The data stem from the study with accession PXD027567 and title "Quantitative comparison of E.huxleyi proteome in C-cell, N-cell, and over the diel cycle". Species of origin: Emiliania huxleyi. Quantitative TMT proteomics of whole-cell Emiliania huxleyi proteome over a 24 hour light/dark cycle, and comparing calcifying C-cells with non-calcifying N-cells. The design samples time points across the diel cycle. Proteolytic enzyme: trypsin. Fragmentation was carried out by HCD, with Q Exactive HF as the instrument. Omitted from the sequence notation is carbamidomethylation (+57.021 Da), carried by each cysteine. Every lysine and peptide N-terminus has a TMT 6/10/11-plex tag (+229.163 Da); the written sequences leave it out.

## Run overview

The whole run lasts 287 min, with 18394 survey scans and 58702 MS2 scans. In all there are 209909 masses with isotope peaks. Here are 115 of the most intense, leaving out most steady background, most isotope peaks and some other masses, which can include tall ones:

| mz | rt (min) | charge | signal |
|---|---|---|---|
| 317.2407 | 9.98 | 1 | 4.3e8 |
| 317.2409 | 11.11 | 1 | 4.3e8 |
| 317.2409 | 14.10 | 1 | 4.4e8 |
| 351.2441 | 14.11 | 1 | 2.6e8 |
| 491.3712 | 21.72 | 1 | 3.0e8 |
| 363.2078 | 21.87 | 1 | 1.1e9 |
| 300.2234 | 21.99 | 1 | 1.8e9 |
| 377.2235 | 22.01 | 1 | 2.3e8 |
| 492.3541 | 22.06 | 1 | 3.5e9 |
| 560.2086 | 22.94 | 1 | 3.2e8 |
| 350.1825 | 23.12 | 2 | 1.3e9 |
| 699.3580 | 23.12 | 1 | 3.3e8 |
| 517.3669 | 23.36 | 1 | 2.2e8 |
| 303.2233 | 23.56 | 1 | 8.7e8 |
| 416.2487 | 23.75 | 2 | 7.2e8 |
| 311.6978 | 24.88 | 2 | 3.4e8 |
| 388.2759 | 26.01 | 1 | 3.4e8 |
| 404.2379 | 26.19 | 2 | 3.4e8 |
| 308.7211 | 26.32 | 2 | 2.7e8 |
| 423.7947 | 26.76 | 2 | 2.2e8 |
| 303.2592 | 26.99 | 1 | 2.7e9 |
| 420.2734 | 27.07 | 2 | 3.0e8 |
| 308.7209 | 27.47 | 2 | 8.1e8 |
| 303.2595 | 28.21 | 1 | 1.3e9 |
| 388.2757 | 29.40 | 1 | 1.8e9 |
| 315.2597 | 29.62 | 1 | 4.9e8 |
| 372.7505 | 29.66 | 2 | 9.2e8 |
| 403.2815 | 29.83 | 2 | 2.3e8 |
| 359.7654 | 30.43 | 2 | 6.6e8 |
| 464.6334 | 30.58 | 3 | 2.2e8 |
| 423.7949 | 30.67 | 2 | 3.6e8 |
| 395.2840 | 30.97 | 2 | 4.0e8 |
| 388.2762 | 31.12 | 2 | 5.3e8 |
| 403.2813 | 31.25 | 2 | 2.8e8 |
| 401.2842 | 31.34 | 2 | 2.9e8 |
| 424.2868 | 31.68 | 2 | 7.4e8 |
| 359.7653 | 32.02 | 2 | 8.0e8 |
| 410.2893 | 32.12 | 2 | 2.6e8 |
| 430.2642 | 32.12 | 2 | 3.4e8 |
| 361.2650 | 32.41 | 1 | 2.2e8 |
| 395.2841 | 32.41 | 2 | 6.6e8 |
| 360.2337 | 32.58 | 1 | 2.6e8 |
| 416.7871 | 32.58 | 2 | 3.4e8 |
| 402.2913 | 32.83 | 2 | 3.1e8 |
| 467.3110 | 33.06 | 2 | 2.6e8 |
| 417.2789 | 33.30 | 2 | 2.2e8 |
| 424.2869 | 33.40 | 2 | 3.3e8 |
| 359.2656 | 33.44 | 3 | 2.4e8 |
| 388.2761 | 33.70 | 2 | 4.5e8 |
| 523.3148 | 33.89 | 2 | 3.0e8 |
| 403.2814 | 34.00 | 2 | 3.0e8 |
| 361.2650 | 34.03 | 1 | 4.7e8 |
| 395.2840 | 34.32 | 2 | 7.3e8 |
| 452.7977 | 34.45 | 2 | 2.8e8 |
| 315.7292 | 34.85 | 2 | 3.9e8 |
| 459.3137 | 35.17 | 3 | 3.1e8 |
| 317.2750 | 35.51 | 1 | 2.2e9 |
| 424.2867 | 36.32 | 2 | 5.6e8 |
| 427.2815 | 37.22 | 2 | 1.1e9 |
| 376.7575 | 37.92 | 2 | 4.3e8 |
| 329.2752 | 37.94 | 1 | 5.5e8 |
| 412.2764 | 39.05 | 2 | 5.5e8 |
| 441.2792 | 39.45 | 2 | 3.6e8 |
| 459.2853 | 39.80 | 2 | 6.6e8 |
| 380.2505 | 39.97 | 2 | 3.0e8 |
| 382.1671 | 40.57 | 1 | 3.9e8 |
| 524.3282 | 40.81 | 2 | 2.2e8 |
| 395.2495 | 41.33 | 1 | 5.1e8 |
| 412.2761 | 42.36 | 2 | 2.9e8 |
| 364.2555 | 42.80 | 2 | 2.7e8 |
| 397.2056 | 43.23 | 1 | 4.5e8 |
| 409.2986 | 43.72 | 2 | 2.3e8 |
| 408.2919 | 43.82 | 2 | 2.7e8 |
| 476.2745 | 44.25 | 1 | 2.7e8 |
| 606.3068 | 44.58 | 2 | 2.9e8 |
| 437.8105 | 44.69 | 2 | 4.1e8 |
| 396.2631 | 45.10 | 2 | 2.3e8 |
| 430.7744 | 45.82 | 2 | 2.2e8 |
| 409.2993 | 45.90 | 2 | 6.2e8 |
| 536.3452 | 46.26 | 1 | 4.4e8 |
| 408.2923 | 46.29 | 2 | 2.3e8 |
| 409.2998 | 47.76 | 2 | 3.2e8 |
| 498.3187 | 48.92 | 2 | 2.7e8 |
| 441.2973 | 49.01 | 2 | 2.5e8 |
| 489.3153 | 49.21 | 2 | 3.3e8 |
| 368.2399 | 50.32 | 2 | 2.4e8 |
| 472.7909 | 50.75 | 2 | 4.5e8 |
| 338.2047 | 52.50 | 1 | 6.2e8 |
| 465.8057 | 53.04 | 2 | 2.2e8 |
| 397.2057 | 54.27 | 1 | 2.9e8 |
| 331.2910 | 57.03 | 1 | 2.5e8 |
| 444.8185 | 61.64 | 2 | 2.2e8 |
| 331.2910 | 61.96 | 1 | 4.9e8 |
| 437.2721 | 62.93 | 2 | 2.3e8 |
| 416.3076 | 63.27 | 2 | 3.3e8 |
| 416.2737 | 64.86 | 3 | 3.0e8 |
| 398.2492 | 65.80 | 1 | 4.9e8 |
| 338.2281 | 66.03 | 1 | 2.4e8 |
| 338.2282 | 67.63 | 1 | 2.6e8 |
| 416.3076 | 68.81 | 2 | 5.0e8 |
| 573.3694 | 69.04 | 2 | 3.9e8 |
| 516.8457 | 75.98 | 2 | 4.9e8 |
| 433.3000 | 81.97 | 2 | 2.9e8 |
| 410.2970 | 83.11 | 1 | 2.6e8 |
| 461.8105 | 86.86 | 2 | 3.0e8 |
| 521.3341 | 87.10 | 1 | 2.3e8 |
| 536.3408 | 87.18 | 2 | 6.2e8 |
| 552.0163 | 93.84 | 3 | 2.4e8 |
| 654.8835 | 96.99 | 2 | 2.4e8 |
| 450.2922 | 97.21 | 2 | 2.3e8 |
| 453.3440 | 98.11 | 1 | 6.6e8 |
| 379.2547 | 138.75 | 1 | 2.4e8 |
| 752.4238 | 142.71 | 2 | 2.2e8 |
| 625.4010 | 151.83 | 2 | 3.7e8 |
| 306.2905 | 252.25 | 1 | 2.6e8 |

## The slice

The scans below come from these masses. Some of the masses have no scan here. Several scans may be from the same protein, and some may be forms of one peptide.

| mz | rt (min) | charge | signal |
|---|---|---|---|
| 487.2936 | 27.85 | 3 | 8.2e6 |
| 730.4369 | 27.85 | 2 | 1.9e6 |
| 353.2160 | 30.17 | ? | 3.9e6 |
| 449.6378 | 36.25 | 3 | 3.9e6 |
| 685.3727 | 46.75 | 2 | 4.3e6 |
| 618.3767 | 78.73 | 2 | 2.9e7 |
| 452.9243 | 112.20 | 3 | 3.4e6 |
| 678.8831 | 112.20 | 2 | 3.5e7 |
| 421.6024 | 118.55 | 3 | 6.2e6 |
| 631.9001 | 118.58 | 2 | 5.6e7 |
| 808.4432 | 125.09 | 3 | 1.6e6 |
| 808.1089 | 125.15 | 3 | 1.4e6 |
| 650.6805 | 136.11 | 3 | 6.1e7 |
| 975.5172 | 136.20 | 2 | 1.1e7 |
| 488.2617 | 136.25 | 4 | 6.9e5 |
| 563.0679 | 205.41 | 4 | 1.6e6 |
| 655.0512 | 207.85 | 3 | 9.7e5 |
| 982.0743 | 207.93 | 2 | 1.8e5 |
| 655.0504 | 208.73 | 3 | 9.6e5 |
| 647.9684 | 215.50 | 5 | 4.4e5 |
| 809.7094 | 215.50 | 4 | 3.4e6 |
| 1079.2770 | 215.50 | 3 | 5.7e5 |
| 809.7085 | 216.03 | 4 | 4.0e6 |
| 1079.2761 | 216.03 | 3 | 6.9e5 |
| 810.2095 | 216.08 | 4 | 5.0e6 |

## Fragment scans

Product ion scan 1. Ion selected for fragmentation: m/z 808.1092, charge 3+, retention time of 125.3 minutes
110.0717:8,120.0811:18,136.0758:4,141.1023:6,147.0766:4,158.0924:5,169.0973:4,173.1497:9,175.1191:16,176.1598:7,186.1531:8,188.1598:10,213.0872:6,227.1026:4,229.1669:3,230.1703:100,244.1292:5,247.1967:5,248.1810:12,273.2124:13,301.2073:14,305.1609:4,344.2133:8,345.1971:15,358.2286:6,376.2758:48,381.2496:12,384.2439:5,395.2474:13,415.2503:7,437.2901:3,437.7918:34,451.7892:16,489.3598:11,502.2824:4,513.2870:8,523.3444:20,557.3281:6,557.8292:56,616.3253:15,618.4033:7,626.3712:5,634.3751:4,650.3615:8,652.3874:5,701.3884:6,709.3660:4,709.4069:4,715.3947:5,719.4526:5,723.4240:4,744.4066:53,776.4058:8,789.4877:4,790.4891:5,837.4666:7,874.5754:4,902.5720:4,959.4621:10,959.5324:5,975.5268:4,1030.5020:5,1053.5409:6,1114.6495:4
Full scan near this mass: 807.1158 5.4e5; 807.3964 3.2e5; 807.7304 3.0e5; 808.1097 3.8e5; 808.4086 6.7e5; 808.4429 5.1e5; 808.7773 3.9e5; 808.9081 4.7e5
Best match: DKSLPDPASTDNAEFK (firm, 99%)
From: Adenosylhomocysteinase (EHUX00137_LOCUS45828, A0A6V2YQE6)
What each peak is: y1 at 376.2758, y2 at 523.3444, y3 at 652.3874, y4 at 723.4240, y5 at 837.4666, y7 at 1053.5409, b1 at 345.1971, b3 at 789.4877, b3++ at 395.2474, b4 at 902.5720, b4++ at 451.7892, b6 at 1114.6495, b6++ at 557.8292, y3-H2O at 634.3751, a4 at 874.5754, imm. F at 120.0811, whole tag at 230.1703

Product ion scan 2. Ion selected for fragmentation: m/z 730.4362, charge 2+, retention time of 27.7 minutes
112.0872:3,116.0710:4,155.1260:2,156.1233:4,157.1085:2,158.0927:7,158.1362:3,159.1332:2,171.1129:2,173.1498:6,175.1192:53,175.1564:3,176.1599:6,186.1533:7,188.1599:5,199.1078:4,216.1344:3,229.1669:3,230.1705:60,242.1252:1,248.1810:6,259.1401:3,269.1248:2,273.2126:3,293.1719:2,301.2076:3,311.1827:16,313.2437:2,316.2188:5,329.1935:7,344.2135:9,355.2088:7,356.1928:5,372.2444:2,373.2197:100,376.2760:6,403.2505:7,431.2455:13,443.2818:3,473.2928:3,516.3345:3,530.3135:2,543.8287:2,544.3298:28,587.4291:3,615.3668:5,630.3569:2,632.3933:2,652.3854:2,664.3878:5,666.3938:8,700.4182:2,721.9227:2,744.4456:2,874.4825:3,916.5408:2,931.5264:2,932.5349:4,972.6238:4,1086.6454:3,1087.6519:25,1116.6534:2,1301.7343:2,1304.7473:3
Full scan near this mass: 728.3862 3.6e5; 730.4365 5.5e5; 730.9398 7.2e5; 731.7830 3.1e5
Best match: NSIAKDPTR (firm, 99%)
From: Adenosylhomocysteinase (EHUX00137_LOCUS45828, A0A6V2YQE6)
What each peak is: y1 at 175.1192, y3 at 373.2197, y6 at 916.5408, y8 at 1116.6534, b1 at 344.2135, b2 at 431.2455, b3 at 544.3298, b4 at 615.3668, b5 at 972.6238, b6 at 1087.6519, y1-H2O at 157.1085, y1-NH3 at 158.0927, y2-NH3 at 259.1401, y3-H2O at 355.2088, y3-NH3 at 356.1928, a1 at 316.2188, a2 at 403.2505, a3 at 516.3345, p-NH3++ at 721.9227, internal PT-CO at 171.1129, internal PT at 199.1078, internal KD at 473.2928, imm. R-NH3 at 112.0872, whole tag at 230.1705

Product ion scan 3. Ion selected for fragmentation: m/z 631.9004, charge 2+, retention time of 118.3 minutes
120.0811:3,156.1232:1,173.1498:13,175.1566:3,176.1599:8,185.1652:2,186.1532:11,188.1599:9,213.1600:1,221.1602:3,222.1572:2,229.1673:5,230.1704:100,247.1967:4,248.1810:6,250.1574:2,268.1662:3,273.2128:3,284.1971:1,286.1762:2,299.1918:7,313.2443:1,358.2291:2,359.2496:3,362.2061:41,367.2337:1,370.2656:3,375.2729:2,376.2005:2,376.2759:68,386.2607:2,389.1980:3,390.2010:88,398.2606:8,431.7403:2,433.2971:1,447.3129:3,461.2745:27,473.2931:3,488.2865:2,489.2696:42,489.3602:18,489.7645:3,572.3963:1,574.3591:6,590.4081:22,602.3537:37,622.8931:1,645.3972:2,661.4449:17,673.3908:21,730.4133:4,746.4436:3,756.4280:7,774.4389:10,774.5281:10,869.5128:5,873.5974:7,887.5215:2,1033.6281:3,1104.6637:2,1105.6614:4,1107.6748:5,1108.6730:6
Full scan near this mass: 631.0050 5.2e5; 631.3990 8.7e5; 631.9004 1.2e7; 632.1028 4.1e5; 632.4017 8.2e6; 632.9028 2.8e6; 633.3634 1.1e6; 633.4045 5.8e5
Best match: CVLATIK (firm, 99%)
From: Adenosylhomocysteinase (EHUX00137_LOCUS45828, A0A6V2YQE6)
What each peak is: y1 at 376.2759, y2 at 489.3602, y3 at 590.4081, y4 at 661.4449, y5 at 774.5281, y6 at 873.5974, b1 at 390.2010, b2 at 489.2696, b3 at 602.3537, b4 at 673.3908, b5 at 774.4389, b6 at 887.5215, y1-NH3 at 359.2496, y3-H2O at 572.3963, b5-H2O at 756.4280, b6-H2O at 869.5128, a1 at 362.2061, a2 at 461.2745, a3 at 574.3591, a4 at 645.3972, a5 at 746.4436, p-H2O++ at 622.8931, internal VL-CO at 185.1652, internal VL at 213.1600, internal LAT-H2O at 268.1662, internal VLA at 284.1971, internal LAT at 286.1762, whole tag at 230.1704

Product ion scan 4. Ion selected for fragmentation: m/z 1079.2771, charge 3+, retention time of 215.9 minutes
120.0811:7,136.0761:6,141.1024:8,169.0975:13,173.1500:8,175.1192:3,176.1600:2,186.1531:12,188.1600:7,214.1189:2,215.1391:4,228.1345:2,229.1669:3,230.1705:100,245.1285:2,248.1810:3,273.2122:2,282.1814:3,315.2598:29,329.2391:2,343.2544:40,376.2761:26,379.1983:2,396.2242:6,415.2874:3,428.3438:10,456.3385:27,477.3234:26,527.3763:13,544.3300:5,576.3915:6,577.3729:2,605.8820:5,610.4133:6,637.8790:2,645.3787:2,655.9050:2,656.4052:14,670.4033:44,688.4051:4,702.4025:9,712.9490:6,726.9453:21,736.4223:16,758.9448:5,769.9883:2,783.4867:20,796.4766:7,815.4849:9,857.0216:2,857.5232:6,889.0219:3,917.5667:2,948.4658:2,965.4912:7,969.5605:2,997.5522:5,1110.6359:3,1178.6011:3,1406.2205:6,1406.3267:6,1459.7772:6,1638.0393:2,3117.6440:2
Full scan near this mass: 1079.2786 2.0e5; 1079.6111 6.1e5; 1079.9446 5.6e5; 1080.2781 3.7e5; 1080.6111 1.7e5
Best match: LIAM(ox)ADKGELLFPAINVNDCVTK (firm, 99%)
From: Adenosylhomocysteinase (EHUX00137_LOCUS45828, A0A6V2YQE6)
What each peak is: y1 at 376.2761, y2 at 477.3234, y3 at 576.3915, y4 at 736.4223, y6 at 965.4912, y8 at 1178.6011, y11 at 1459.7772, b1 at 343.2544, b2 at 456.3385, b3 at 527.3763, b8++ at 637.8790, b9++ at 702.4025, b10++ at 758.9448, b11++ at 815.4849, b12++ at 889.0219, y6-NH3 at 948.4658, b4-CH4SO at 610.4133, b4-H2O at 656.4052, b6-CH4SO at 796.4766, a1 at 315.2598, a2 at 428.3438, internal PA-CO at 141.1024, internal PA at 169.0975, internal NV at 214.1189, internal IN at 228.1345, internal FP at 245.1285, internal PAI at 282.1814, internal PAIN at 396.2242, internal KG at 415.2874, internal ADK at 544.3300, imm. F at 120.0811, whole tag at 230.1705

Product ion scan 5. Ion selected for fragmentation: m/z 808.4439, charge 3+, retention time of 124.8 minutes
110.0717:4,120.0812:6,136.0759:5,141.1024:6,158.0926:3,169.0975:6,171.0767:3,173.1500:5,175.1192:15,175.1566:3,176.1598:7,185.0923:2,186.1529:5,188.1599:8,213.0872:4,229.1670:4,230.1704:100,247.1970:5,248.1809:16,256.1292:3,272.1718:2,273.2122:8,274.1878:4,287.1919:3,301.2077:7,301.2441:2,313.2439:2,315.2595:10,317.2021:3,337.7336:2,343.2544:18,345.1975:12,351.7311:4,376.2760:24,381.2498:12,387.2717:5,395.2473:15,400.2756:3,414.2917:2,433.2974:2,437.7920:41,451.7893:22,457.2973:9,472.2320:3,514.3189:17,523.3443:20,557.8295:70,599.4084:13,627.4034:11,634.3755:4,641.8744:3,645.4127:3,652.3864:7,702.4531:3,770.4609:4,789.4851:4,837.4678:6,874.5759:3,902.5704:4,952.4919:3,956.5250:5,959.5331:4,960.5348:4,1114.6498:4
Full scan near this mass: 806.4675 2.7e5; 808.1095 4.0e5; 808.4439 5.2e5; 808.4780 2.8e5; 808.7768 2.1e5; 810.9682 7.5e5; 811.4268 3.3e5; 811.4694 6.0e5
Best match: DKSLPDPASTDNAEFK selected as M+1 (firm, 99%)
From: Adenosylhomocysteinase (EHUX00137_LOCUS45828, A0A6V2YQE6)
What each peak is: y1 at 376.2760, y2 at 523.3443, y3 at 652.3864, y5 at 837.4678, y6 at 952.4919, b1 at 345.1975, b2 at 702.4531, b2++ at 351.7311, b3 at 789.4851, b3++ at 395.2473, b4 at 902.5704, b4++ at 451.7893, b6 at 1114.6498, b6++ at 557.8295, b8++ at 641.8744, y3-H2O at 634.3755, a1 at 317.2021, a4 at 874.5759, internal PAS at 256.1292, imm. F at 120.0812, whole tag at 230.1704

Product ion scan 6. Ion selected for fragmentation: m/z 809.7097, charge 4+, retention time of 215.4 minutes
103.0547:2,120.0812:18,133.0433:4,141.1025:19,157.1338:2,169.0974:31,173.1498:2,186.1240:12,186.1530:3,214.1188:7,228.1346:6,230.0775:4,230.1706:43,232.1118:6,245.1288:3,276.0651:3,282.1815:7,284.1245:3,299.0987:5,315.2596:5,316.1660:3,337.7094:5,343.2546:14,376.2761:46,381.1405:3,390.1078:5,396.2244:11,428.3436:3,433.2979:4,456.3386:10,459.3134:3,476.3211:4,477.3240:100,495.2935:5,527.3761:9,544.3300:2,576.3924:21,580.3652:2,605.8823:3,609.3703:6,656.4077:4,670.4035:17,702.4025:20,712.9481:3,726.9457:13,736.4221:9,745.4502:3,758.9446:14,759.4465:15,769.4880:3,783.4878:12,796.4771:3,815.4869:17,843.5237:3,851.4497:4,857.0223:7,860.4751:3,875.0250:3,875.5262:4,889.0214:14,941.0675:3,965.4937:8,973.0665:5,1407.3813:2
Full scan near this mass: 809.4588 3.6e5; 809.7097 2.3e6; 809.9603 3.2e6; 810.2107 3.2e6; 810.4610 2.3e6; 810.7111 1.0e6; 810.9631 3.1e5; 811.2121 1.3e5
Same neutral mass as scan 4, in a different charge state and at about the same time. Shared peaks include scan 4's b10++, b11++, b12++, y1, y2, y3, y4 and y6.
Best match: LIAM(ox)ADKGELLFPAINVNDCVTK (firm, 99%)
From: Adenosylhomocysteinase (EHUX00137_LOCUS45828, A0A6V2YQE6)
What each peak is: y1 at 376.2761, y2 at 477.3240, y3 at 576.3924, y4 at 736.4221, y5 at 851.4497, y6 at 965.4937, b1 at 343.2546, b2 at 456.3386, b3 at 527.3761, b5 at 745.4502, b6 at 860.4751, b7++ at 609.3703, b9++ at 702.4025, b10++ at 758.9446, b11++ at 815.4869, b12++ at 889.0214, b14++ at 973.0665, y2-H2O at 459.3134, b4-H2O at 656.4077, b6-CH4SO at 796.4771, a1 at 315.2596, a2 at 428.3436, internal PA-CO at 141.1025, internal PA at 169.0974, internal NV-CO at 186.1240, internal NV at 214.1188, internal IN at 228.1346, internal ND at 230.0775, internal FP at 245.1288, internal DC at 276.0651, internal PAI at 282.1815, internal FPA at 316.1660, internal NDC at 390.1078, internal PAIN at 396.2244, internal PAINV at 495.2935, internal ADK at 544.3300, imm. F at 120.0812, imm. C(cam) at 133.0433, whole tag at 230.1706, b10++ M+1 at 759.4465

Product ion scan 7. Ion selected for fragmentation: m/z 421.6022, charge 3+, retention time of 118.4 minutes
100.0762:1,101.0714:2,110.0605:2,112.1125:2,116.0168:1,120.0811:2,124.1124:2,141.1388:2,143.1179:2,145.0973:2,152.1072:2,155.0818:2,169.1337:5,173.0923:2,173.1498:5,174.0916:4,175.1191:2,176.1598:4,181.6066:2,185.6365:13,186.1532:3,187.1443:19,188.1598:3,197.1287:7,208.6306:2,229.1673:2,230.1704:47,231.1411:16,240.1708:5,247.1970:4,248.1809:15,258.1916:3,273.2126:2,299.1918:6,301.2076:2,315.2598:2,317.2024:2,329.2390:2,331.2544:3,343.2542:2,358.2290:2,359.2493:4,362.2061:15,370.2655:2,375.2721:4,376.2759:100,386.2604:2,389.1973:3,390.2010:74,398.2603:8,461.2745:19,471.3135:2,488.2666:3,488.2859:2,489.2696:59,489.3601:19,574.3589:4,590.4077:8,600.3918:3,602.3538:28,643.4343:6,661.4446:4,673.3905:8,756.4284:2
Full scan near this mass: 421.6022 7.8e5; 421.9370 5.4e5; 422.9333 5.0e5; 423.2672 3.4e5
Same neutral mass as scan 3, in a different charge state and at about the same time. Recurring here: that scan's b1, b2, b3, b4, y1, y2, y3 and y4.
Best match: CVLATIK (firm, 99%)
From: Adenosylhomocysteinase (EHUX00137_LOCUS45828, A0A6V2YQE6)
What each peak is: y1 at 376.2759, y2 at 489.3601, y3 at 590.4077, y4 at 661.4446, b1 at 390.2010, b2 at 489.2696, b3 at 602.3538, b4 at 673.3905, y1-NH3 at 359.2493, y4-H2O at 643.4343, b5-H2O at 756.4284, a1 at 362.2061, a2 at 461.2745, a3 at 574.3589, internal AT-CO at 145.0973, internal AT-H2O at 155.0818, internal AT at 173.0923, whole tag at 230.1704

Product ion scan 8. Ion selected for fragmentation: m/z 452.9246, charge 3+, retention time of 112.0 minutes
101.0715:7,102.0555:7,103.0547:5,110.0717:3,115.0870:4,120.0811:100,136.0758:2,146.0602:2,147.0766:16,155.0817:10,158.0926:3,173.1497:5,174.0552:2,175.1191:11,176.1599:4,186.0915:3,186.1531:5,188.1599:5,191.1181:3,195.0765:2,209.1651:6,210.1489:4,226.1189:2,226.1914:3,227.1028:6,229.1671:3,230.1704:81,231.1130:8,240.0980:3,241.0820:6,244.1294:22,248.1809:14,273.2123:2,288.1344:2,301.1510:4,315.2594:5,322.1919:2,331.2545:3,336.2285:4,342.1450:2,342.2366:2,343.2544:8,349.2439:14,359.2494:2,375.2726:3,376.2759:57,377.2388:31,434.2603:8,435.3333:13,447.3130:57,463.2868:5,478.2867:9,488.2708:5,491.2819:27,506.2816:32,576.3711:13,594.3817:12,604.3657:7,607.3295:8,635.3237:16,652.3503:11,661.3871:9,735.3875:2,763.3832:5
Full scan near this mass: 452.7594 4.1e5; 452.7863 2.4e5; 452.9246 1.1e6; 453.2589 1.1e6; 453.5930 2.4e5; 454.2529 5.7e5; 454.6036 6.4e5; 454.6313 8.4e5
Best match: FEEQFAK (firm, 98%)
From: Adenosylhomocysteinase (EHUX00137_LOCUS45828, A0A6V2YQE6)
What each peak is: y1 at 376.2759, y2 at 447.3130, y3 at 594.3817, b1 at 377.2388, b2 at 506.2816, b3 at 635.3237, b4 at 763.3832, y1-NH3 at 359.2494, y3-H2O at 576.3711, b2-H2O at 488.2708, a1 at 349.2439, a2 at 478.2867, a3 at 607.3295, a4 at 735.3875, imm. Q at 101.0715, imm. E at 102.0555, imm. F at 120.0811, whole tag at 230.1704

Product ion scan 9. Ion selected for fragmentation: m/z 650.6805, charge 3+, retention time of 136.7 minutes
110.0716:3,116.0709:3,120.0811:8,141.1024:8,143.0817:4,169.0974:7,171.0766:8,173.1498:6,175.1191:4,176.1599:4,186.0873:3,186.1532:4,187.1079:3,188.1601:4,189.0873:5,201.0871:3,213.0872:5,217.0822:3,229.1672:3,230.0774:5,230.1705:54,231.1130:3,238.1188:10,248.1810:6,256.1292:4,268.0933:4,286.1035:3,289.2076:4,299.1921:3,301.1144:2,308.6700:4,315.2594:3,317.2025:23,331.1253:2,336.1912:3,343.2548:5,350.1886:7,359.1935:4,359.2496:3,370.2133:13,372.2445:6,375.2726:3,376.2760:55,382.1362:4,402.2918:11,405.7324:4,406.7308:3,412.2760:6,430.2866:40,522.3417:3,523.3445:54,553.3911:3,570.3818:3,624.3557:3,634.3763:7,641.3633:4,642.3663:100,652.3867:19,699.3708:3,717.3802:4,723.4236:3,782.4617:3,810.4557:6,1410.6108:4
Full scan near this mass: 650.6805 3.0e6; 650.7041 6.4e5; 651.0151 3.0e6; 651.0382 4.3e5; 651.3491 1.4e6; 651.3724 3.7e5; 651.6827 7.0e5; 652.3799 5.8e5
Relative to scan 1, this peptide measures about 472.29 Da lighter. Shared peaks include that scan's y1, y2, y3 and y4. Moved by the same mass: scan 1's b3 to 317.2025 (b1 here), b4 to 430.2866 (b2 here), b6 to 642.3663 (b4 here).
Best match: SLPDPASTDNAEFK (firm, 99%)
From: Adenosylhomocysteinase (EHUX00137_LOCUS45828, A0A6V2YQE6)
What each peak is: y1 at 376.2760, y2 at 523.3445, y3 at 652.3867, y4 at 723.4236, b1 at 317.2025, b2 at 430.2866, b4 at 642.3663, b6 at 810.4557, y1-NH3 at 359.2496, y3-H2O at 634.3763, b2-H2O at 412.2760, b4-H2O at 624.3557, a1 at 289.2076, a2 at 402.2918, a6 at 782.4617, internal PA-CO at 141.1024, internal PA at 169.0974, internal ST-H2O at 171.0766, internal NA at 186.0873, internal ST at 189.0873, internal AE at 201.0871, internal PD at 213.0872, internal TD at 217.0822, internal DN at 230.0774, internal PAS-H2O at 238.1188, internal PAS at 256.1292, internal DNA at 301.1144, internal TDN at 331.1253, imm. F at 120.0811, whole tag at 230.1705

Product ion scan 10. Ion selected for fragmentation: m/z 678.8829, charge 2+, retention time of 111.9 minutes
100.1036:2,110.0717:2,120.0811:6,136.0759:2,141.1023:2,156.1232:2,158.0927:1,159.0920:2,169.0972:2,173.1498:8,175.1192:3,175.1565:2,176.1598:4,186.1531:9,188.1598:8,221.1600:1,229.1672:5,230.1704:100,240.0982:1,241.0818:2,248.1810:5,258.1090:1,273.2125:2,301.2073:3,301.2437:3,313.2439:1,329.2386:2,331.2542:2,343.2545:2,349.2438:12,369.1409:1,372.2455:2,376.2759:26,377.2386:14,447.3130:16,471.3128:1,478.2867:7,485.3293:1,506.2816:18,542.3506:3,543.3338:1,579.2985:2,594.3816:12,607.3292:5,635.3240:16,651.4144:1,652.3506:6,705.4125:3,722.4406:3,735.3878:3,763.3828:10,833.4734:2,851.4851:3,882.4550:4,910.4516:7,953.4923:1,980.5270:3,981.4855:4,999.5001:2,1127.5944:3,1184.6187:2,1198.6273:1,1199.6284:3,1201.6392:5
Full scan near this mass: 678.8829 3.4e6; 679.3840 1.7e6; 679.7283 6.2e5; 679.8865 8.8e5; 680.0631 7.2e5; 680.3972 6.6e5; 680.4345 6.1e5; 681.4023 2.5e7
Same neutral mass as scan 8, in a different charge state and at about the same time. Shared peaks include scan 8's b1, b2, b3, b4, y1, y2 and y3.
Best match: FEEQFAK (firm, 99%)
From: Adenosylhomocysteinase (EHUX00137_LOCUS45828, A0A6V2YQE6)
What each peak is: y1 at 376.2759, y2 at 447.3130, y3 at 594.3816, y4 at 722.4406, y5 at 851.4851, y6 at 980.5270, b1 at 377.2386, b2 at 506.2816, b3 at 635.3240, b4 at 763.3828, b5 at 910.4516, b6 at 981.4855, y4-NH3 at 705.4125, y5-H2O at 833.4734, a1 at 349.2438, a2 at 478.2867, a3 at 607.3292, a4 at 735.3878, a5 at 882.4550, a6 at 953.4923, internal EQ-H2O at 240.0982, internal EQ at 258.1090, imm. F at 120.0811, whole tag at 230.1704

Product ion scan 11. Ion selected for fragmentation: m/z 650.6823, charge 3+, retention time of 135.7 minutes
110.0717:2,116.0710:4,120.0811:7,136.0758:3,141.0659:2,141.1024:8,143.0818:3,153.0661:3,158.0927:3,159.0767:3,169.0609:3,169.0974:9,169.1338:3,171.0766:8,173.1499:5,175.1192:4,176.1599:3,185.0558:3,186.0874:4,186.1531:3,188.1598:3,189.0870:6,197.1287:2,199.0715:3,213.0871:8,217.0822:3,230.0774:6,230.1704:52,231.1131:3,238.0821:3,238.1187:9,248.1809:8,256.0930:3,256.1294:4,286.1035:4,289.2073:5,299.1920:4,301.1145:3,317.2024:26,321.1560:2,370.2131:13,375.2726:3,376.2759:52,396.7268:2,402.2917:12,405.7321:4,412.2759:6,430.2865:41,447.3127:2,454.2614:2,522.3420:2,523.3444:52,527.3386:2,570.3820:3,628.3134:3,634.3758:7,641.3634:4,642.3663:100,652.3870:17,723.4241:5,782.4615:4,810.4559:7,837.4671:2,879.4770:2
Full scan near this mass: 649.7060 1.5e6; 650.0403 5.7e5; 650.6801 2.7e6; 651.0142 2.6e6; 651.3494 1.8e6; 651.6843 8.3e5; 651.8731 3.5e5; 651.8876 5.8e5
The same precursor as scan 9. Recurring here: scan 9's b1, b2, b4, b6, y1, y2, y3 and y4.
Best match: SLPDPASTDNAEFK (firm, 99%)
From: Adenosylhomocysteinase (EHUX00137_LOCUS45828, A0A6V2YQE6)
What each peak is: y1 at 376.2759, y2 at 523.3444, y3 at 652.3870, y4 at 723.4241, y5 at 837.4671, b1 at 317.2024, b2 at 430.2865, b3 at 527.3386, b4 at 642.3663, b6 at 810.4559, y3-H2O at 634.3758, b2-H2O at 412.2759, b7-H2O at 879.4770, a1 at 289.2073, a2 at 402.2917, a6 at 782.4615, internal AS-H2O at 141.0659, internal PA-CO at 141.1024, internal NA-CO at 158.0927, internal AS at 159.0767, internal PA at 169.0974, internal ST-H2O at 171.0766, internal NA at 186.0874, internal ST at 189.0870, internal TD-H2O at 199.0715, internal PD at 213.0871, internal TD at 217.0822, internal DN at 230.0774, internal PAS-H2O at 238.1187, internal PAS at 256.1294, internal DNA at 301.1145, imm. F at 120.0811, whole tag at 230.1704

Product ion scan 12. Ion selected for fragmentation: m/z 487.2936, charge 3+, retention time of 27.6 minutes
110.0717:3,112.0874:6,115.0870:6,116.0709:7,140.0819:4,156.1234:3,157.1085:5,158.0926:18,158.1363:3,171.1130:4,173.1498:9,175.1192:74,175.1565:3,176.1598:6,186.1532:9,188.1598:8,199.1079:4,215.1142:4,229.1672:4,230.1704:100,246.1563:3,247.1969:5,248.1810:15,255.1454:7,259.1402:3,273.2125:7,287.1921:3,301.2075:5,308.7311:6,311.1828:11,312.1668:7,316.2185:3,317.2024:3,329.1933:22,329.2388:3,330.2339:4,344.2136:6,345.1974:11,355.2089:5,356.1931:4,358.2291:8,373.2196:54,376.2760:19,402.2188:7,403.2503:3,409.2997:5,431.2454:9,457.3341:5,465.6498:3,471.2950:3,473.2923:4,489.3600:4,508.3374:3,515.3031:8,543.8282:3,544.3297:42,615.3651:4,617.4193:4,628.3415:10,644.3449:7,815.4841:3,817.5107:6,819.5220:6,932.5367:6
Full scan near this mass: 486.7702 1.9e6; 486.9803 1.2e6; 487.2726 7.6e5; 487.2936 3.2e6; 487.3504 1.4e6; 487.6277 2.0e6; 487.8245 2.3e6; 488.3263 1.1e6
The same neutral mass as scan 2, at another charge and at about the same time. Shared peaks include that scan's b1, b2, b3, b4, y1 and y3.
Best match: NSIAKDPTR (firm, 98%)
From: Adenosylhomocysteinase (EHUX00137_LOCUS45828, A0A6V2YQE6)
What each peak is: y1 at 175.1192, y3 at 373.2196, b1 at 344.2136, b2 at 431.2454, b3 at 544.3297, b4 at 615.3651, y1-H2O at 157.1085, y1-NH3 at 158.0926, y2-NH3 at 259.1402, y3-H2O at 355.2089, y3-NH3 at 356.1931, a1 at 316.2185, a2 at 403.2503, imm. R-NH3 at 112.0874, whole tag at 230.1704

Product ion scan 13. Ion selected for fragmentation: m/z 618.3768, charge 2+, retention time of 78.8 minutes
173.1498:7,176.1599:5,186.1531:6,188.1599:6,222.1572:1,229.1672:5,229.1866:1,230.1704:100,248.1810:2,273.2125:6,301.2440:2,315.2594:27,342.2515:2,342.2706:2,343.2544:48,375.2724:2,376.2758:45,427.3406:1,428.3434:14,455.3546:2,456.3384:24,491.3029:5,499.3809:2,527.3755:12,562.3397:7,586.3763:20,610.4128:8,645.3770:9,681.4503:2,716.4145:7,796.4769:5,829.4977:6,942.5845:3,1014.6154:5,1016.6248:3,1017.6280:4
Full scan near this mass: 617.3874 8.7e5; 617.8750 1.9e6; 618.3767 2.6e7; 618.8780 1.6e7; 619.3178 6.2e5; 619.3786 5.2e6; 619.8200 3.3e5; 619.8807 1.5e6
Compared with scan 4, this peptide measures about 2000.07 Da lighter. Recurring here: that scan's b1, b2, b3 and y1.
Best match: LIAM(ox)ADK (fair, 75%); else other (speculative, 25%)
From: Adenosylhomocysteinase (EHUX00137_LOCUS45828, A0A6V2YQE6), if the peptide is right
What each peak is: y1 at 376.2758, y2 at 491.3029, y3 at 562.3397, b1 at 343.2544, b2 at 456.3384, b3 at 527.3755, y4-CH4SO at 645.3770, y5-CH4SO at 716.4145, y6-CH4SO at 829.4977, b4-CH4SO at 610.4128, b5-CH4SO at 681.4503, b6-CH4SO at 796.4769, a1 at 315.2594, a2 at 428.3434, a3 at 499.3809, p-CH4SO++ at 586.3763, whole tag at 230.1704

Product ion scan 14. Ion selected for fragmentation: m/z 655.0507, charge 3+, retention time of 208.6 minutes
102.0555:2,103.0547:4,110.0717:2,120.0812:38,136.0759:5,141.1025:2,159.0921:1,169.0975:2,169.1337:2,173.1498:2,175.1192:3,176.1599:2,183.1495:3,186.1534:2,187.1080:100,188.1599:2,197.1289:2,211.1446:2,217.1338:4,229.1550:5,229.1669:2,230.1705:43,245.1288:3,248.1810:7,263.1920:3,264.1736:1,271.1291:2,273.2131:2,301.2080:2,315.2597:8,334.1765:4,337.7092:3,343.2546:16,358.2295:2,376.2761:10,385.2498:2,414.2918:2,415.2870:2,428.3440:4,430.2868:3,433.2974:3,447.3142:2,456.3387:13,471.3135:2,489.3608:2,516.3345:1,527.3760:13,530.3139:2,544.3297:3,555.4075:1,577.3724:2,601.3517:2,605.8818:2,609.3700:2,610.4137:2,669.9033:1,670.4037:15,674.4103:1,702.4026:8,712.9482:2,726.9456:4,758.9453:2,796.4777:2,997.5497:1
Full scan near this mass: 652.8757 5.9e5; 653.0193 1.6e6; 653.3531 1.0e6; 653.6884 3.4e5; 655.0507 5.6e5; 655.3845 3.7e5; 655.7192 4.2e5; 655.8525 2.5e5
Compared with scan 4, this peptide measures about 1272.68 Da lighter. Recurring here: that scan's b1, b2, b3, b9++ and b10++.
Best match: LIAM(ox)ADKGELLFPA (firm, 99%)
From: Adenosylhomocysteinase (EHUX00137_LOCUS45828, A0A6V2YQE6)
What each peak is: y2 at 187.1080, y3 at 334.1765, b1 at 343.2546, b2 at 456.3387, b3 at 527.3760, b4 at 674.4103, b7++ at 609.3700, b9++ at 702.4026, b10++ at 758.9453, y2-H2O at 169.0975, b4-CH4SO at 610.4137, b6-CH4SO at 796.4777, a1 at 315.2597, a2 at 428.3440, internal FP-CO at 217.1338, internal FP at 245.1288, internal KG at 415.2870, internal DKG at 530.3139, internal ADK at 544.3297, internal ADKG at 601.3517, imm. E at 102.0555, imm. F at 120.0812, whole tag at 230.1705

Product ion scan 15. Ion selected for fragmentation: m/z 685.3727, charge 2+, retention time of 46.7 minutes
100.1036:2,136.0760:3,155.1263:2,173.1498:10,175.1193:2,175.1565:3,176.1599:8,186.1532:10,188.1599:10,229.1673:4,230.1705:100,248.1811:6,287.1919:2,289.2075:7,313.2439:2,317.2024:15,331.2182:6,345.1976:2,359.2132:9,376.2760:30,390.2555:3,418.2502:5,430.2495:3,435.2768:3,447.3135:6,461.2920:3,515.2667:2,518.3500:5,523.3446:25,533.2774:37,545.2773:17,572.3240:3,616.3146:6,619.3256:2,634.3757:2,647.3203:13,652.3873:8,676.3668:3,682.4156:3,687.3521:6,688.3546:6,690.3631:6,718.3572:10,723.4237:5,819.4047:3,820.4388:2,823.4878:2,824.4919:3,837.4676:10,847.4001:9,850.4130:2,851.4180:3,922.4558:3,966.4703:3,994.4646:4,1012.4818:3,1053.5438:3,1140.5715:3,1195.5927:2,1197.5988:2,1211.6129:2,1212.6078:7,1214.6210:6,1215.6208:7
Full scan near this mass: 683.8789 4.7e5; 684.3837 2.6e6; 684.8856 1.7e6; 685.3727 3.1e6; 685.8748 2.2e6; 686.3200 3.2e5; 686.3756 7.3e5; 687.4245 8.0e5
Relative to scan 9, the neutral mass is about 580.29 Da lighter. Shared peaks include that scan's b1, y1, y2, y3 and y4.
Best match: STDNAEFK (firm, 99%)
From: Adenosylhomocysteinase (EHUX00137_LOCUS45828, A0A6V2YQE6)
What each peak is: y1 at 376.2760, y2 at 523.3446, y3 at 652.3873, y4 at 723.4237, y5 at 837.4676, y7 at 1053.5438, b1 at 317.2024, b2 at 418.2502, b3 at 533.2774, b4 at 647.3203, b5 at 718.3572, b6 at 847.4001, b7 at 994.4646, y3-H2O at 634.3757, y5-NH3 at 820.4388, b3-H2O at 515.2667, a1 at 289.2075, a2 at 390.2555, a4 at 619.3256, a5 at 690.3631, a6 at 819.4047, a7 at 966.4703, p-H2O++ at 676.3668, whole tag at 230.1705

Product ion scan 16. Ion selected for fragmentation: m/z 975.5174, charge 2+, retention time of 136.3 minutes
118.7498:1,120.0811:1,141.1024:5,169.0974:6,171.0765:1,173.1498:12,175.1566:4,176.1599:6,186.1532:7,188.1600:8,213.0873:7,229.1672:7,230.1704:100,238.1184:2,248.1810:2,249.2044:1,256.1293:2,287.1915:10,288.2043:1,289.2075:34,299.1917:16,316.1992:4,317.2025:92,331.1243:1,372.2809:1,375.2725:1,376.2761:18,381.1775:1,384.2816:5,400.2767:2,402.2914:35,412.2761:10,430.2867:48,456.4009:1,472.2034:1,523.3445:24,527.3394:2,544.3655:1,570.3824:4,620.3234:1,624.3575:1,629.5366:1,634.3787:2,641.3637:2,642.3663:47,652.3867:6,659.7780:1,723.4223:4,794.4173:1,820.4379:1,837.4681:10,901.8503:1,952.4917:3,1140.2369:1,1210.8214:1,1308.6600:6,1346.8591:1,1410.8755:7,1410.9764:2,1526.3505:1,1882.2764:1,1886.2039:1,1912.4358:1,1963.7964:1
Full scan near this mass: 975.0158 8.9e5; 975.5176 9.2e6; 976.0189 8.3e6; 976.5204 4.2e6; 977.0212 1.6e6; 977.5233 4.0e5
The same neutral mass as scan 9, at another charge and at about the same time. Recurring here: scan 9's b1, b2, b4, y1, y2, y3 and y4.
Best match: SLPDPASTDNAEFK (firm, 99%)
From: Adenosylhomocysteinase (EHUX00137_LOCUS45828, A0A6V2YQE6)
What each peak is: y1 at 376.2761, y2 at 523.3445, y3 at 652.3867, y4 at 723.4223, y5 at 837.4681, y6 at 952.4917, y10 at 1308.6600, b1 at 317.2025, b2 at 430.2867, b3 at 527.3394, b4 at 642.3663, y3-H2O at 634.3787, y5-NH3 at 820.4379, b2-H2O at 412.2761, b4-H2O at 624.3575, a1 at 289.2075, a2 at 402.2914, internal PA-CO at 141.1024, internal PA at 169.0974, internal PD at 213.0873, internal PAS-H2O at 238.1184, internal PAS at 256.1293, internal TDN at 331.1243, internal PDPA at 381.1775, internal PASTD at 472.2034, imm. F at 120.0811, whole tag at 230.1704

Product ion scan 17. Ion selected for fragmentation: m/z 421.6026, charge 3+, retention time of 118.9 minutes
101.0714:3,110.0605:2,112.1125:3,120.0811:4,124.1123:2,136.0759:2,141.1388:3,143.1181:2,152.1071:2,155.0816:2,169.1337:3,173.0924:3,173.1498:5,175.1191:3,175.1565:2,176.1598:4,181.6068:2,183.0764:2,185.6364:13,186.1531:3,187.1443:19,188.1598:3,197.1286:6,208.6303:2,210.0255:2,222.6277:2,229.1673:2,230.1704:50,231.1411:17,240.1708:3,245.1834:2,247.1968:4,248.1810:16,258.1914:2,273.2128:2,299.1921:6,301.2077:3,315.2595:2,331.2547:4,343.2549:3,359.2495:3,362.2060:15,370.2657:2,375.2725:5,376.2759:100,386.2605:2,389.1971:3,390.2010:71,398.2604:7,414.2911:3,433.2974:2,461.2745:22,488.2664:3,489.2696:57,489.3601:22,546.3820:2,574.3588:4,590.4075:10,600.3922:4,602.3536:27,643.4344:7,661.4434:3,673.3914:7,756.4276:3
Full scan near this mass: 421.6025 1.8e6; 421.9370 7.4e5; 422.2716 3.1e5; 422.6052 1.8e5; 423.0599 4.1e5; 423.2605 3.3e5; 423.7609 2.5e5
Same neutral mass as scan 3, at another charge. The peaks in common include that scan's b1, b2, b3, b4, y1, y2, y3 and y4.
Best match: CVLATIK (firm, 99%)
From: Adenosylhomocysteinase (EHUX00137_LOCUS45828, A0A6V2YQE6)
What each peak is: y1 at 376.2759, y2 at 489.3601, y2++ at 245.1834, y3 at 590.4075, y4 at 661.4434, b1 at 390.2010, b2 at 489.2696, b3 at 602.3536, b4 at 673.3914, y1-NH3 at 359.2495, y4-H2O at 643.4344, b5-H2O at 756.4276, a1 at 362.2060, a2 at 461.2745, a3 at 574.3588, internal AT-H2O at 155.0816, internal AT at 173.0924, whole tag at 230.1704

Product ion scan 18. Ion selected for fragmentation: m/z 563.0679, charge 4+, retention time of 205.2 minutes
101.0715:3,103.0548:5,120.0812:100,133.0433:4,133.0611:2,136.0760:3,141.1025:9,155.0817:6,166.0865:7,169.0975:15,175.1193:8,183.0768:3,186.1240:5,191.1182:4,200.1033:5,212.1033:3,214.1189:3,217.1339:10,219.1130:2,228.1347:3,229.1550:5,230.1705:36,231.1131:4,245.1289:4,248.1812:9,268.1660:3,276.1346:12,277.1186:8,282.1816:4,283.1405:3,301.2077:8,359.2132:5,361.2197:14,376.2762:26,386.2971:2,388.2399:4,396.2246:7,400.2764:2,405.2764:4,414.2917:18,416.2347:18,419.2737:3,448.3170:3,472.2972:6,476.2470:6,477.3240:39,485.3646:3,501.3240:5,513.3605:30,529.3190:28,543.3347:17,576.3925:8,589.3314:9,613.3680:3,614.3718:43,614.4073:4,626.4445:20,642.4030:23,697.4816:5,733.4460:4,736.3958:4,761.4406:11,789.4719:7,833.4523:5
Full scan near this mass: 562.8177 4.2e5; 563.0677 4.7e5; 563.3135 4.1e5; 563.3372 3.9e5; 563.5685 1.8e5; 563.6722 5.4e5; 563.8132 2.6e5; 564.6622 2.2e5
Best match: GELLFPAINVNDCVTK selected as M+1 (good, 90%)
From: Adenosylhomocysteinase (EHUX00137_LOCUS45828, A0A6V2YQE6)
What each peak is: y1 at 376.2762, y2 at 477.3240, y3 at 576.3925, b2 at 416.2347, b3 at 529.3190, b4 at 642.4030, b5 at 789.4719, a2 at 388.2399, a3 at 501.3240, a4 at 614.4073, internal PAI at 282.1816, internal PAIN at 396.2246, imm. F at 120.0812, imm. C(cam) at 133.0433, whole tag at 230.1705

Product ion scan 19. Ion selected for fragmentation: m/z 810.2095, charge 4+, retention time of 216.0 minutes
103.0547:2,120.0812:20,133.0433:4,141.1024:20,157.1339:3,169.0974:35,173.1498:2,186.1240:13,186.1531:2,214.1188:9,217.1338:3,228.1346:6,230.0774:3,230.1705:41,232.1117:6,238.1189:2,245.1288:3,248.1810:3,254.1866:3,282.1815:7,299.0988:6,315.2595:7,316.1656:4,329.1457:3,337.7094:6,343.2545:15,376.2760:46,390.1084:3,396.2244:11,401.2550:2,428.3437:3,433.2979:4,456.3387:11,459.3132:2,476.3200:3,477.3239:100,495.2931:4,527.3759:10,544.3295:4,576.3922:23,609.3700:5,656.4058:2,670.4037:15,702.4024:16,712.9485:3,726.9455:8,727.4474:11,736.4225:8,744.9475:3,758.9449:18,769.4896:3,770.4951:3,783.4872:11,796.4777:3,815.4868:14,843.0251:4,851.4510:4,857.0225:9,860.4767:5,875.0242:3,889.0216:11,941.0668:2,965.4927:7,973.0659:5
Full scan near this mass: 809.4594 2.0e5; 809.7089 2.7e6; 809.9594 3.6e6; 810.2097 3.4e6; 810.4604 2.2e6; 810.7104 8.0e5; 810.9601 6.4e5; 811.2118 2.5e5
Best match: LIAM(ox)ADKGELLFPAINVNDCVTK selected as M+2 (firm, 99%)
From: Adenosylhomocysteinase (EHUX00137_LOCUS45828, A0A6V2YQE6)
What each peak is: y1 at 376.2760, y2 at 477.3239, y3 at 576.3922, y4 at 736.4225, y5 at 851.4510, y6 at 965.4927, b1 at 343.2545, b2 at 456.3387, b3 at 527.3759, b6 at 860.4767, b7++ at 609.3700, b9++ at 702.4024, b10++ at 758.9449, b11++ at 815.4868, b12++ at 889.0216, b14++ at 973.0659, y2-H2O at 459.3132, b4-H2O at 656.4058, b6-CH4SO at 796.4777, a1 at 315.2595, a2 at 428.3437, internal PA-CO at 141.1024, internal PA at 169.0974, internal NV-CO at 186.1240, internal NV at 214.1188, internal FP-CO at 217.1338, internal IN at 228.1346, internal ND at 230.0774, internal FP at 245.1288, internal PAI at 282.1815, internal FPA at 316.1656, internal VND at 329.1457, internal NDC at 390.1084, internal PAIN at 396.2244, internal PAINV at 495.2931, internal ADK at 544.3295, imm. F at 120.0812, imm. C(cam) at 133.0433, whole tag at 230.1705

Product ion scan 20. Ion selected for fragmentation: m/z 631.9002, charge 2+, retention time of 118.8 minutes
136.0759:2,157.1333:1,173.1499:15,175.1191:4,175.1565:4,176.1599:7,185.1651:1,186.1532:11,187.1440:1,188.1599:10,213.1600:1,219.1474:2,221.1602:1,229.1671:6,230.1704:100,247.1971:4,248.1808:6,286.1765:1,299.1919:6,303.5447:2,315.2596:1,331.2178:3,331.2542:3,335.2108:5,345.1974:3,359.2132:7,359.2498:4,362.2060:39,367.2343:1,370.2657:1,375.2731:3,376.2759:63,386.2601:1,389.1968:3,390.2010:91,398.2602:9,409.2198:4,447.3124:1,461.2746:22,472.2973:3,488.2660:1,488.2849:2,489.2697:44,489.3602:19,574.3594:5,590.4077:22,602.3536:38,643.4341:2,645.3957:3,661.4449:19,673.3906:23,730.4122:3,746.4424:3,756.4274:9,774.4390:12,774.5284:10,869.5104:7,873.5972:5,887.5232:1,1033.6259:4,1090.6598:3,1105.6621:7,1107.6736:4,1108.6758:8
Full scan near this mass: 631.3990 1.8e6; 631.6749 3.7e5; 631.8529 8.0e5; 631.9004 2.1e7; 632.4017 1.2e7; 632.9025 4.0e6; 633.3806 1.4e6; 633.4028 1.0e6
The same neutral mass as scan 17, in a different charge state and at about the same time. Recurring here: that scan's b1, b2, b3, b4, y1, y2, y3 and y4.
Best match: CVLATIK (firm, 99%)
From: Adenosylhomocysteinase (EHUX00137_LOCUS45828, A0A6V2YQE6)
What each peak is: y1 at 376.2759, y2 at 489.3602, y3 at 590.4077, y4 at 661.4449, y5 at 774.5284, y6 at 873.5972, b1 at 390.2010, b2 at 489.2697, b3 at 602.3536, b4 at 673.3906, b5 at 774.4390, b6 at 887.5232, y1-NH3 at 359.2498, y4-H2O at 643.4341, b5-H2O at 756.4274, b6-H2O at 869.5104, a1 at 362.2060, a2 at 461.2746, a3 at 574.3594, a4 at 645.3957, a5 at 746.4424, internal VL-CO at 185.1651, internal VL at 213.1600, internal LAT at 286.1765, whole tag at 230.1704

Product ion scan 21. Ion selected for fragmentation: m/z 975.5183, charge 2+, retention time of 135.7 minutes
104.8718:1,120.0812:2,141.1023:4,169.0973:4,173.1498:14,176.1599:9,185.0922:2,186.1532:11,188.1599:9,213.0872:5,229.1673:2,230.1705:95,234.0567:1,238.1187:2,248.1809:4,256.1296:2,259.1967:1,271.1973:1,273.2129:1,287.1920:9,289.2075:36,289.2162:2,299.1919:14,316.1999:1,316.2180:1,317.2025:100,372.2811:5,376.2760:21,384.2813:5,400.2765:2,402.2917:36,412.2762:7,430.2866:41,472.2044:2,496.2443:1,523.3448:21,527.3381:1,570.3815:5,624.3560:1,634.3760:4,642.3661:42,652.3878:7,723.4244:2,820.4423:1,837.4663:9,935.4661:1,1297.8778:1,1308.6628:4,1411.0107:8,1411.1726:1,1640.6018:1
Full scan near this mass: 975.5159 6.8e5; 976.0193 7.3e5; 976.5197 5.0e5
Same precursor as scan 16. The peaks in common include scan 16's b3, b4, y1, y2, y3, y4, y5 and y10.
Best match: SLPDPASTDNAEFK (firm, 99%)
From: Adenosylhomocysteinase (EHUX00137_LOCUS45828, A0A6V2YQE6)
What each peak is: y1 at 376.2760, y2 at 523.3448, y3 at 652.3878, y4 at 723.4244, y5 at 837.4663, y10 at 1308.6628, b1 at 317.2025, b2 at 430.2866, b3 at 527.3381, b4 at 642.3661, y3-H2O at 634.3760, y5-NH3 at 820.4423, y6-NH3 at 935.4661, b2-H2O at 412.2762, b4-H2O at 624.3560, a1 at 289.2075, a2 at 402.2917, internal PA-CO at 141.1023, internal PA at 169.0973, internal PD-CO at 185.0922, internal PD at 213.0872, internal PAS-H2O at 238.1187, internal PAS at 256.1296, internal PASTD at 472.2044, imm. F at 120.0812, whole tag at 230.1705

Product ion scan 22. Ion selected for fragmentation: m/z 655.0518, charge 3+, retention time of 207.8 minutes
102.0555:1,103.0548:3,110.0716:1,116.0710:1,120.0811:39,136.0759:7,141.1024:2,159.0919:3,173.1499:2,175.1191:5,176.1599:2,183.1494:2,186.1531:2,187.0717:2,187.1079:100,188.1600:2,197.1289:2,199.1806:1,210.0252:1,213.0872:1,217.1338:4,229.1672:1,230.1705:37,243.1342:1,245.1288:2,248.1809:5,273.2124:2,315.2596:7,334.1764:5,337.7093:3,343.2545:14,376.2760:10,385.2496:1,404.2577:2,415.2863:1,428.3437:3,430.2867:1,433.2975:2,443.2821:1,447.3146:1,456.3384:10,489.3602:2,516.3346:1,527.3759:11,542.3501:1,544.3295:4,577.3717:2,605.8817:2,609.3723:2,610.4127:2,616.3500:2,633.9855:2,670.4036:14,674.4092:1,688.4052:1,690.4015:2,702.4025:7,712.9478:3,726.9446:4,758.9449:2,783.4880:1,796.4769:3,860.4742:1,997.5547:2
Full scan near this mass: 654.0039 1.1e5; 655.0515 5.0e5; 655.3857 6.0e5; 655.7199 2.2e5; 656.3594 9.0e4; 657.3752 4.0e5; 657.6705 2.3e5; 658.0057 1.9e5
Same precursor as scan 14. Recurring here: scan 14's b2, b3, b4, b7++, b9++, b10++, y2 and y3.
Best match: LIAM(ox)ADKGELLFPA (firm, 99%)
From: Adenosylhomocysteinase (EHUX00137_LOCUS45828, A0A6V2YQE6)
What each peak is: y2 at 187.1079, y3 at 334.1764, b1 at 343.2545, b2 at 456.3384, b3 at 527.3759, b4 at 674.4092, b6 at 860.4742, b7++ at 609.3723, b9++ at 702.4025, b10++ at 758.9449, b4-CH4SO at 610.4127, b6-CH4SO at 796.4769, a1 at 315.2596, a2 at 428.3437, internal AD at 187.0717, internal FP-CO at 217.1338, internal EL at 243.1342, internal FP at 245.1288, internal KG at 415.2863, internal ADK at 544.3295, imm. E at 102.0555, imm. F at 120.0811, whole tag at 230.1705

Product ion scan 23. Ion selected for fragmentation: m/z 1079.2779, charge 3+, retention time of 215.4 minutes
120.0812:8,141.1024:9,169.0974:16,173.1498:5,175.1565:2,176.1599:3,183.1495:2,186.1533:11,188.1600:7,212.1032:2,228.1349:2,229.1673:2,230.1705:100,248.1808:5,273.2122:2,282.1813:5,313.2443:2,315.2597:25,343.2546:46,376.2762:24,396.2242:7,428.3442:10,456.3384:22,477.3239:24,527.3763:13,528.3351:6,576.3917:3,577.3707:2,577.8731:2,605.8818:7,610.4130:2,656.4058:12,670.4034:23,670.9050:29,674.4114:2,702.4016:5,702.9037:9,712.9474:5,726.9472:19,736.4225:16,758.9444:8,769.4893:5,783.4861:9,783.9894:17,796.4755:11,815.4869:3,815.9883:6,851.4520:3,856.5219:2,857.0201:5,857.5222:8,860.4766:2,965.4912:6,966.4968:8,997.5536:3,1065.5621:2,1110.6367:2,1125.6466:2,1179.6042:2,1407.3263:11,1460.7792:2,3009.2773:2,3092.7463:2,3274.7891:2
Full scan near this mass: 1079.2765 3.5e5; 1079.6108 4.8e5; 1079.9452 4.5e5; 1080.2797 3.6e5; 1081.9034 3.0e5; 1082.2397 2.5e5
The same neutral mass as scan 6, at another charge and at about the same time. Recurring here: scan 6's b10++, b11++, y1, y2, y3, y4, y5 and y6.
Best match: LIAM(ox)ADKGELLFPAINVNDCVTK (firm, 99%)
From: Adenosylhomocysteinase (EHUX00137_LOCUS45828, A0A6V2YQE6)
What each peak is: y1 at 376.2762, y2 at 477.3239, y3 at 576.3917, y4 at 736.4225, y5 at 851.4520, y6 at 965.4912, b1 at 343.2546, b2 at 456.3384, b3 at 527.3763, b4 at 674.4114, b6 at 860.4766, b9++ at 702.4016, b10++ at 758.9444, b11++ at 815.4869, b4-CH4SO at 610.4130, b4-H2O at 656.4058, b6-CH4SO at 796.4755, a1 at 315.2597, a2 at 428.3442, internal PAI at 282.1813, internal PAIN at 396.2242, imm. F at 120.0812, whole tag at 230.1705

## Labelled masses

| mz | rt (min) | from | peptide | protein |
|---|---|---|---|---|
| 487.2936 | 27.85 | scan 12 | NSIAKDPTR | Adenosylhomocysteinase (A0A6V2YQE6) |
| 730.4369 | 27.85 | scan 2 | NSIAKDPTR | Adenosylhomocysteinase (A0A6V2YQE6) |
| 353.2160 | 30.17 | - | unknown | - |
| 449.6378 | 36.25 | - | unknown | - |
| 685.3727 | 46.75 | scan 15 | STDNAEFK | Adenosylhomocysteinase (A0A6V2YQE6) |
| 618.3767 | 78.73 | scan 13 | LIAM(ox)ADK (uncertain) | Adenosylhomocysteinase (A0A6V2YQE6), if the peptide is right |
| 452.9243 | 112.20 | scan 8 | FEEQFAK | Adenosylhomocysteinase (A0A6V2YQE6) |
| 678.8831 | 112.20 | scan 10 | FEEQFAK | Adenosylhomocysteinase (A0A6V2YQE6) |
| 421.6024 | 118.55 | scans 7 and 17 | CVLATIK | Adenosylhomocysteinase (A0A6V2YQE6) |
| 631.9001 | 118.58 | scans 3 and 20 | CVLATIK | Adenosylhomocysteinase (A0A6V2YQE6) |
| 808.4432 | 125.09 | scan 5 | DKSLPDPASTDNAEFK selected as M+1 | Adenosylhomocysteinase (A0A6V2YQE6) |
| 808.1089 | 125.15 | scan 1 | DKSLPDPASTDNAEFK | Adenosylhomocysteinase (A0A6V2YQE6) |
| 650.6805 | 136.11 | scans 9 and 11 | SLPDPASTDNAEFK | Adenosylhomocysteinase (A0A6V2YQE6) |
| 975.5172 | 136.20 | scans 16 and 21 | SLPDPASTDNAEFK | Adenosylhomocysteinase (A0A6V2YQE6) |
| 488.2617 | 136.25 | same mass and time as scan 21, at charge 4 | SLPDPASTDNAEFK | Adenosylhomocysteinase (A0A6V2YQE6) |
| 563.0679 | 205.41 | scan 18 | GELLFPAINVNDCVTK selected as M+1 | Adenosylhomocysteinase (A0A6V2YQE6) |
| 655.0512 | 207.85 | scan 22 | LIAM(ox)ADKGELLFPA | Adenosylhomocysteinase (A0A6V2YQE6) |
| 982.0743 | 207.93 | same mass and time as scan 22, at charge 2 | LIAM(ox)ADKGELLFPA | Adenosylhomocysteinase (A0A6V2YQE6) |
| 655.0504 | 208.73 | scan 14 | LIAM(ox)ADKGELLFPA | Adenosylhomocysteinase (A0A6V2YQE6) |
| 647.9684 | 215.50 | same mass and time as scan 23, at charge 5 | LIAM(ox)ADKGELLFPAINVNDCVTK | Adenosylhomocysteinase (A0A6V2YQE6) |
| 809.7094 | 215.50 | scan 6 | LIAM(ox)ADKGELLFPAINVNDCVTK | Adenosylhomocysteinase (A0A6V2YQE6) |
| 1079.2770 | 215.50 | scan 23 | LIAM(ox)ADKGELLFPAINVNDCVTK | Adenosylhomocysteinase (A0A6V2YQE6) |
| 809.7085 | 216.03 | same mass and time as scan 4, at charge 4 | LIAM(ox)ADKGELLFPAINVNDCVTK | Adenosylhomocysteinase (A0A6V2YQE6) |
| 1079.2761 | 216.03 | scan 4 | LIAM(ox)ADKGELLFPAINVNDCVTK | Adenosylhomocysteinase (A0A6V2YQE6) |
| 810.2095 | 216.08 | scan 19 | LIAM(ox)ADKGELLFPAINVNDCVTK selected as M+2 | Adenosylhomocysteinase (A0A6V2YQE6) |

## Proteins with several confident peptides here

- Scans 1, 2, 3, 4, 5, 6, 7, 8, 9, 10, 11, 12, 14, 15, 16, 17, 18, 19, 20, 21, 22 and 23: 9 peptides of Adenosylhomocysteinase (EHUX00137_LOCUS45828, A0A6V2YQE6). These scans cover residues 177-215 and 237-259 of its 513 residues. Scan 13 may belong here too.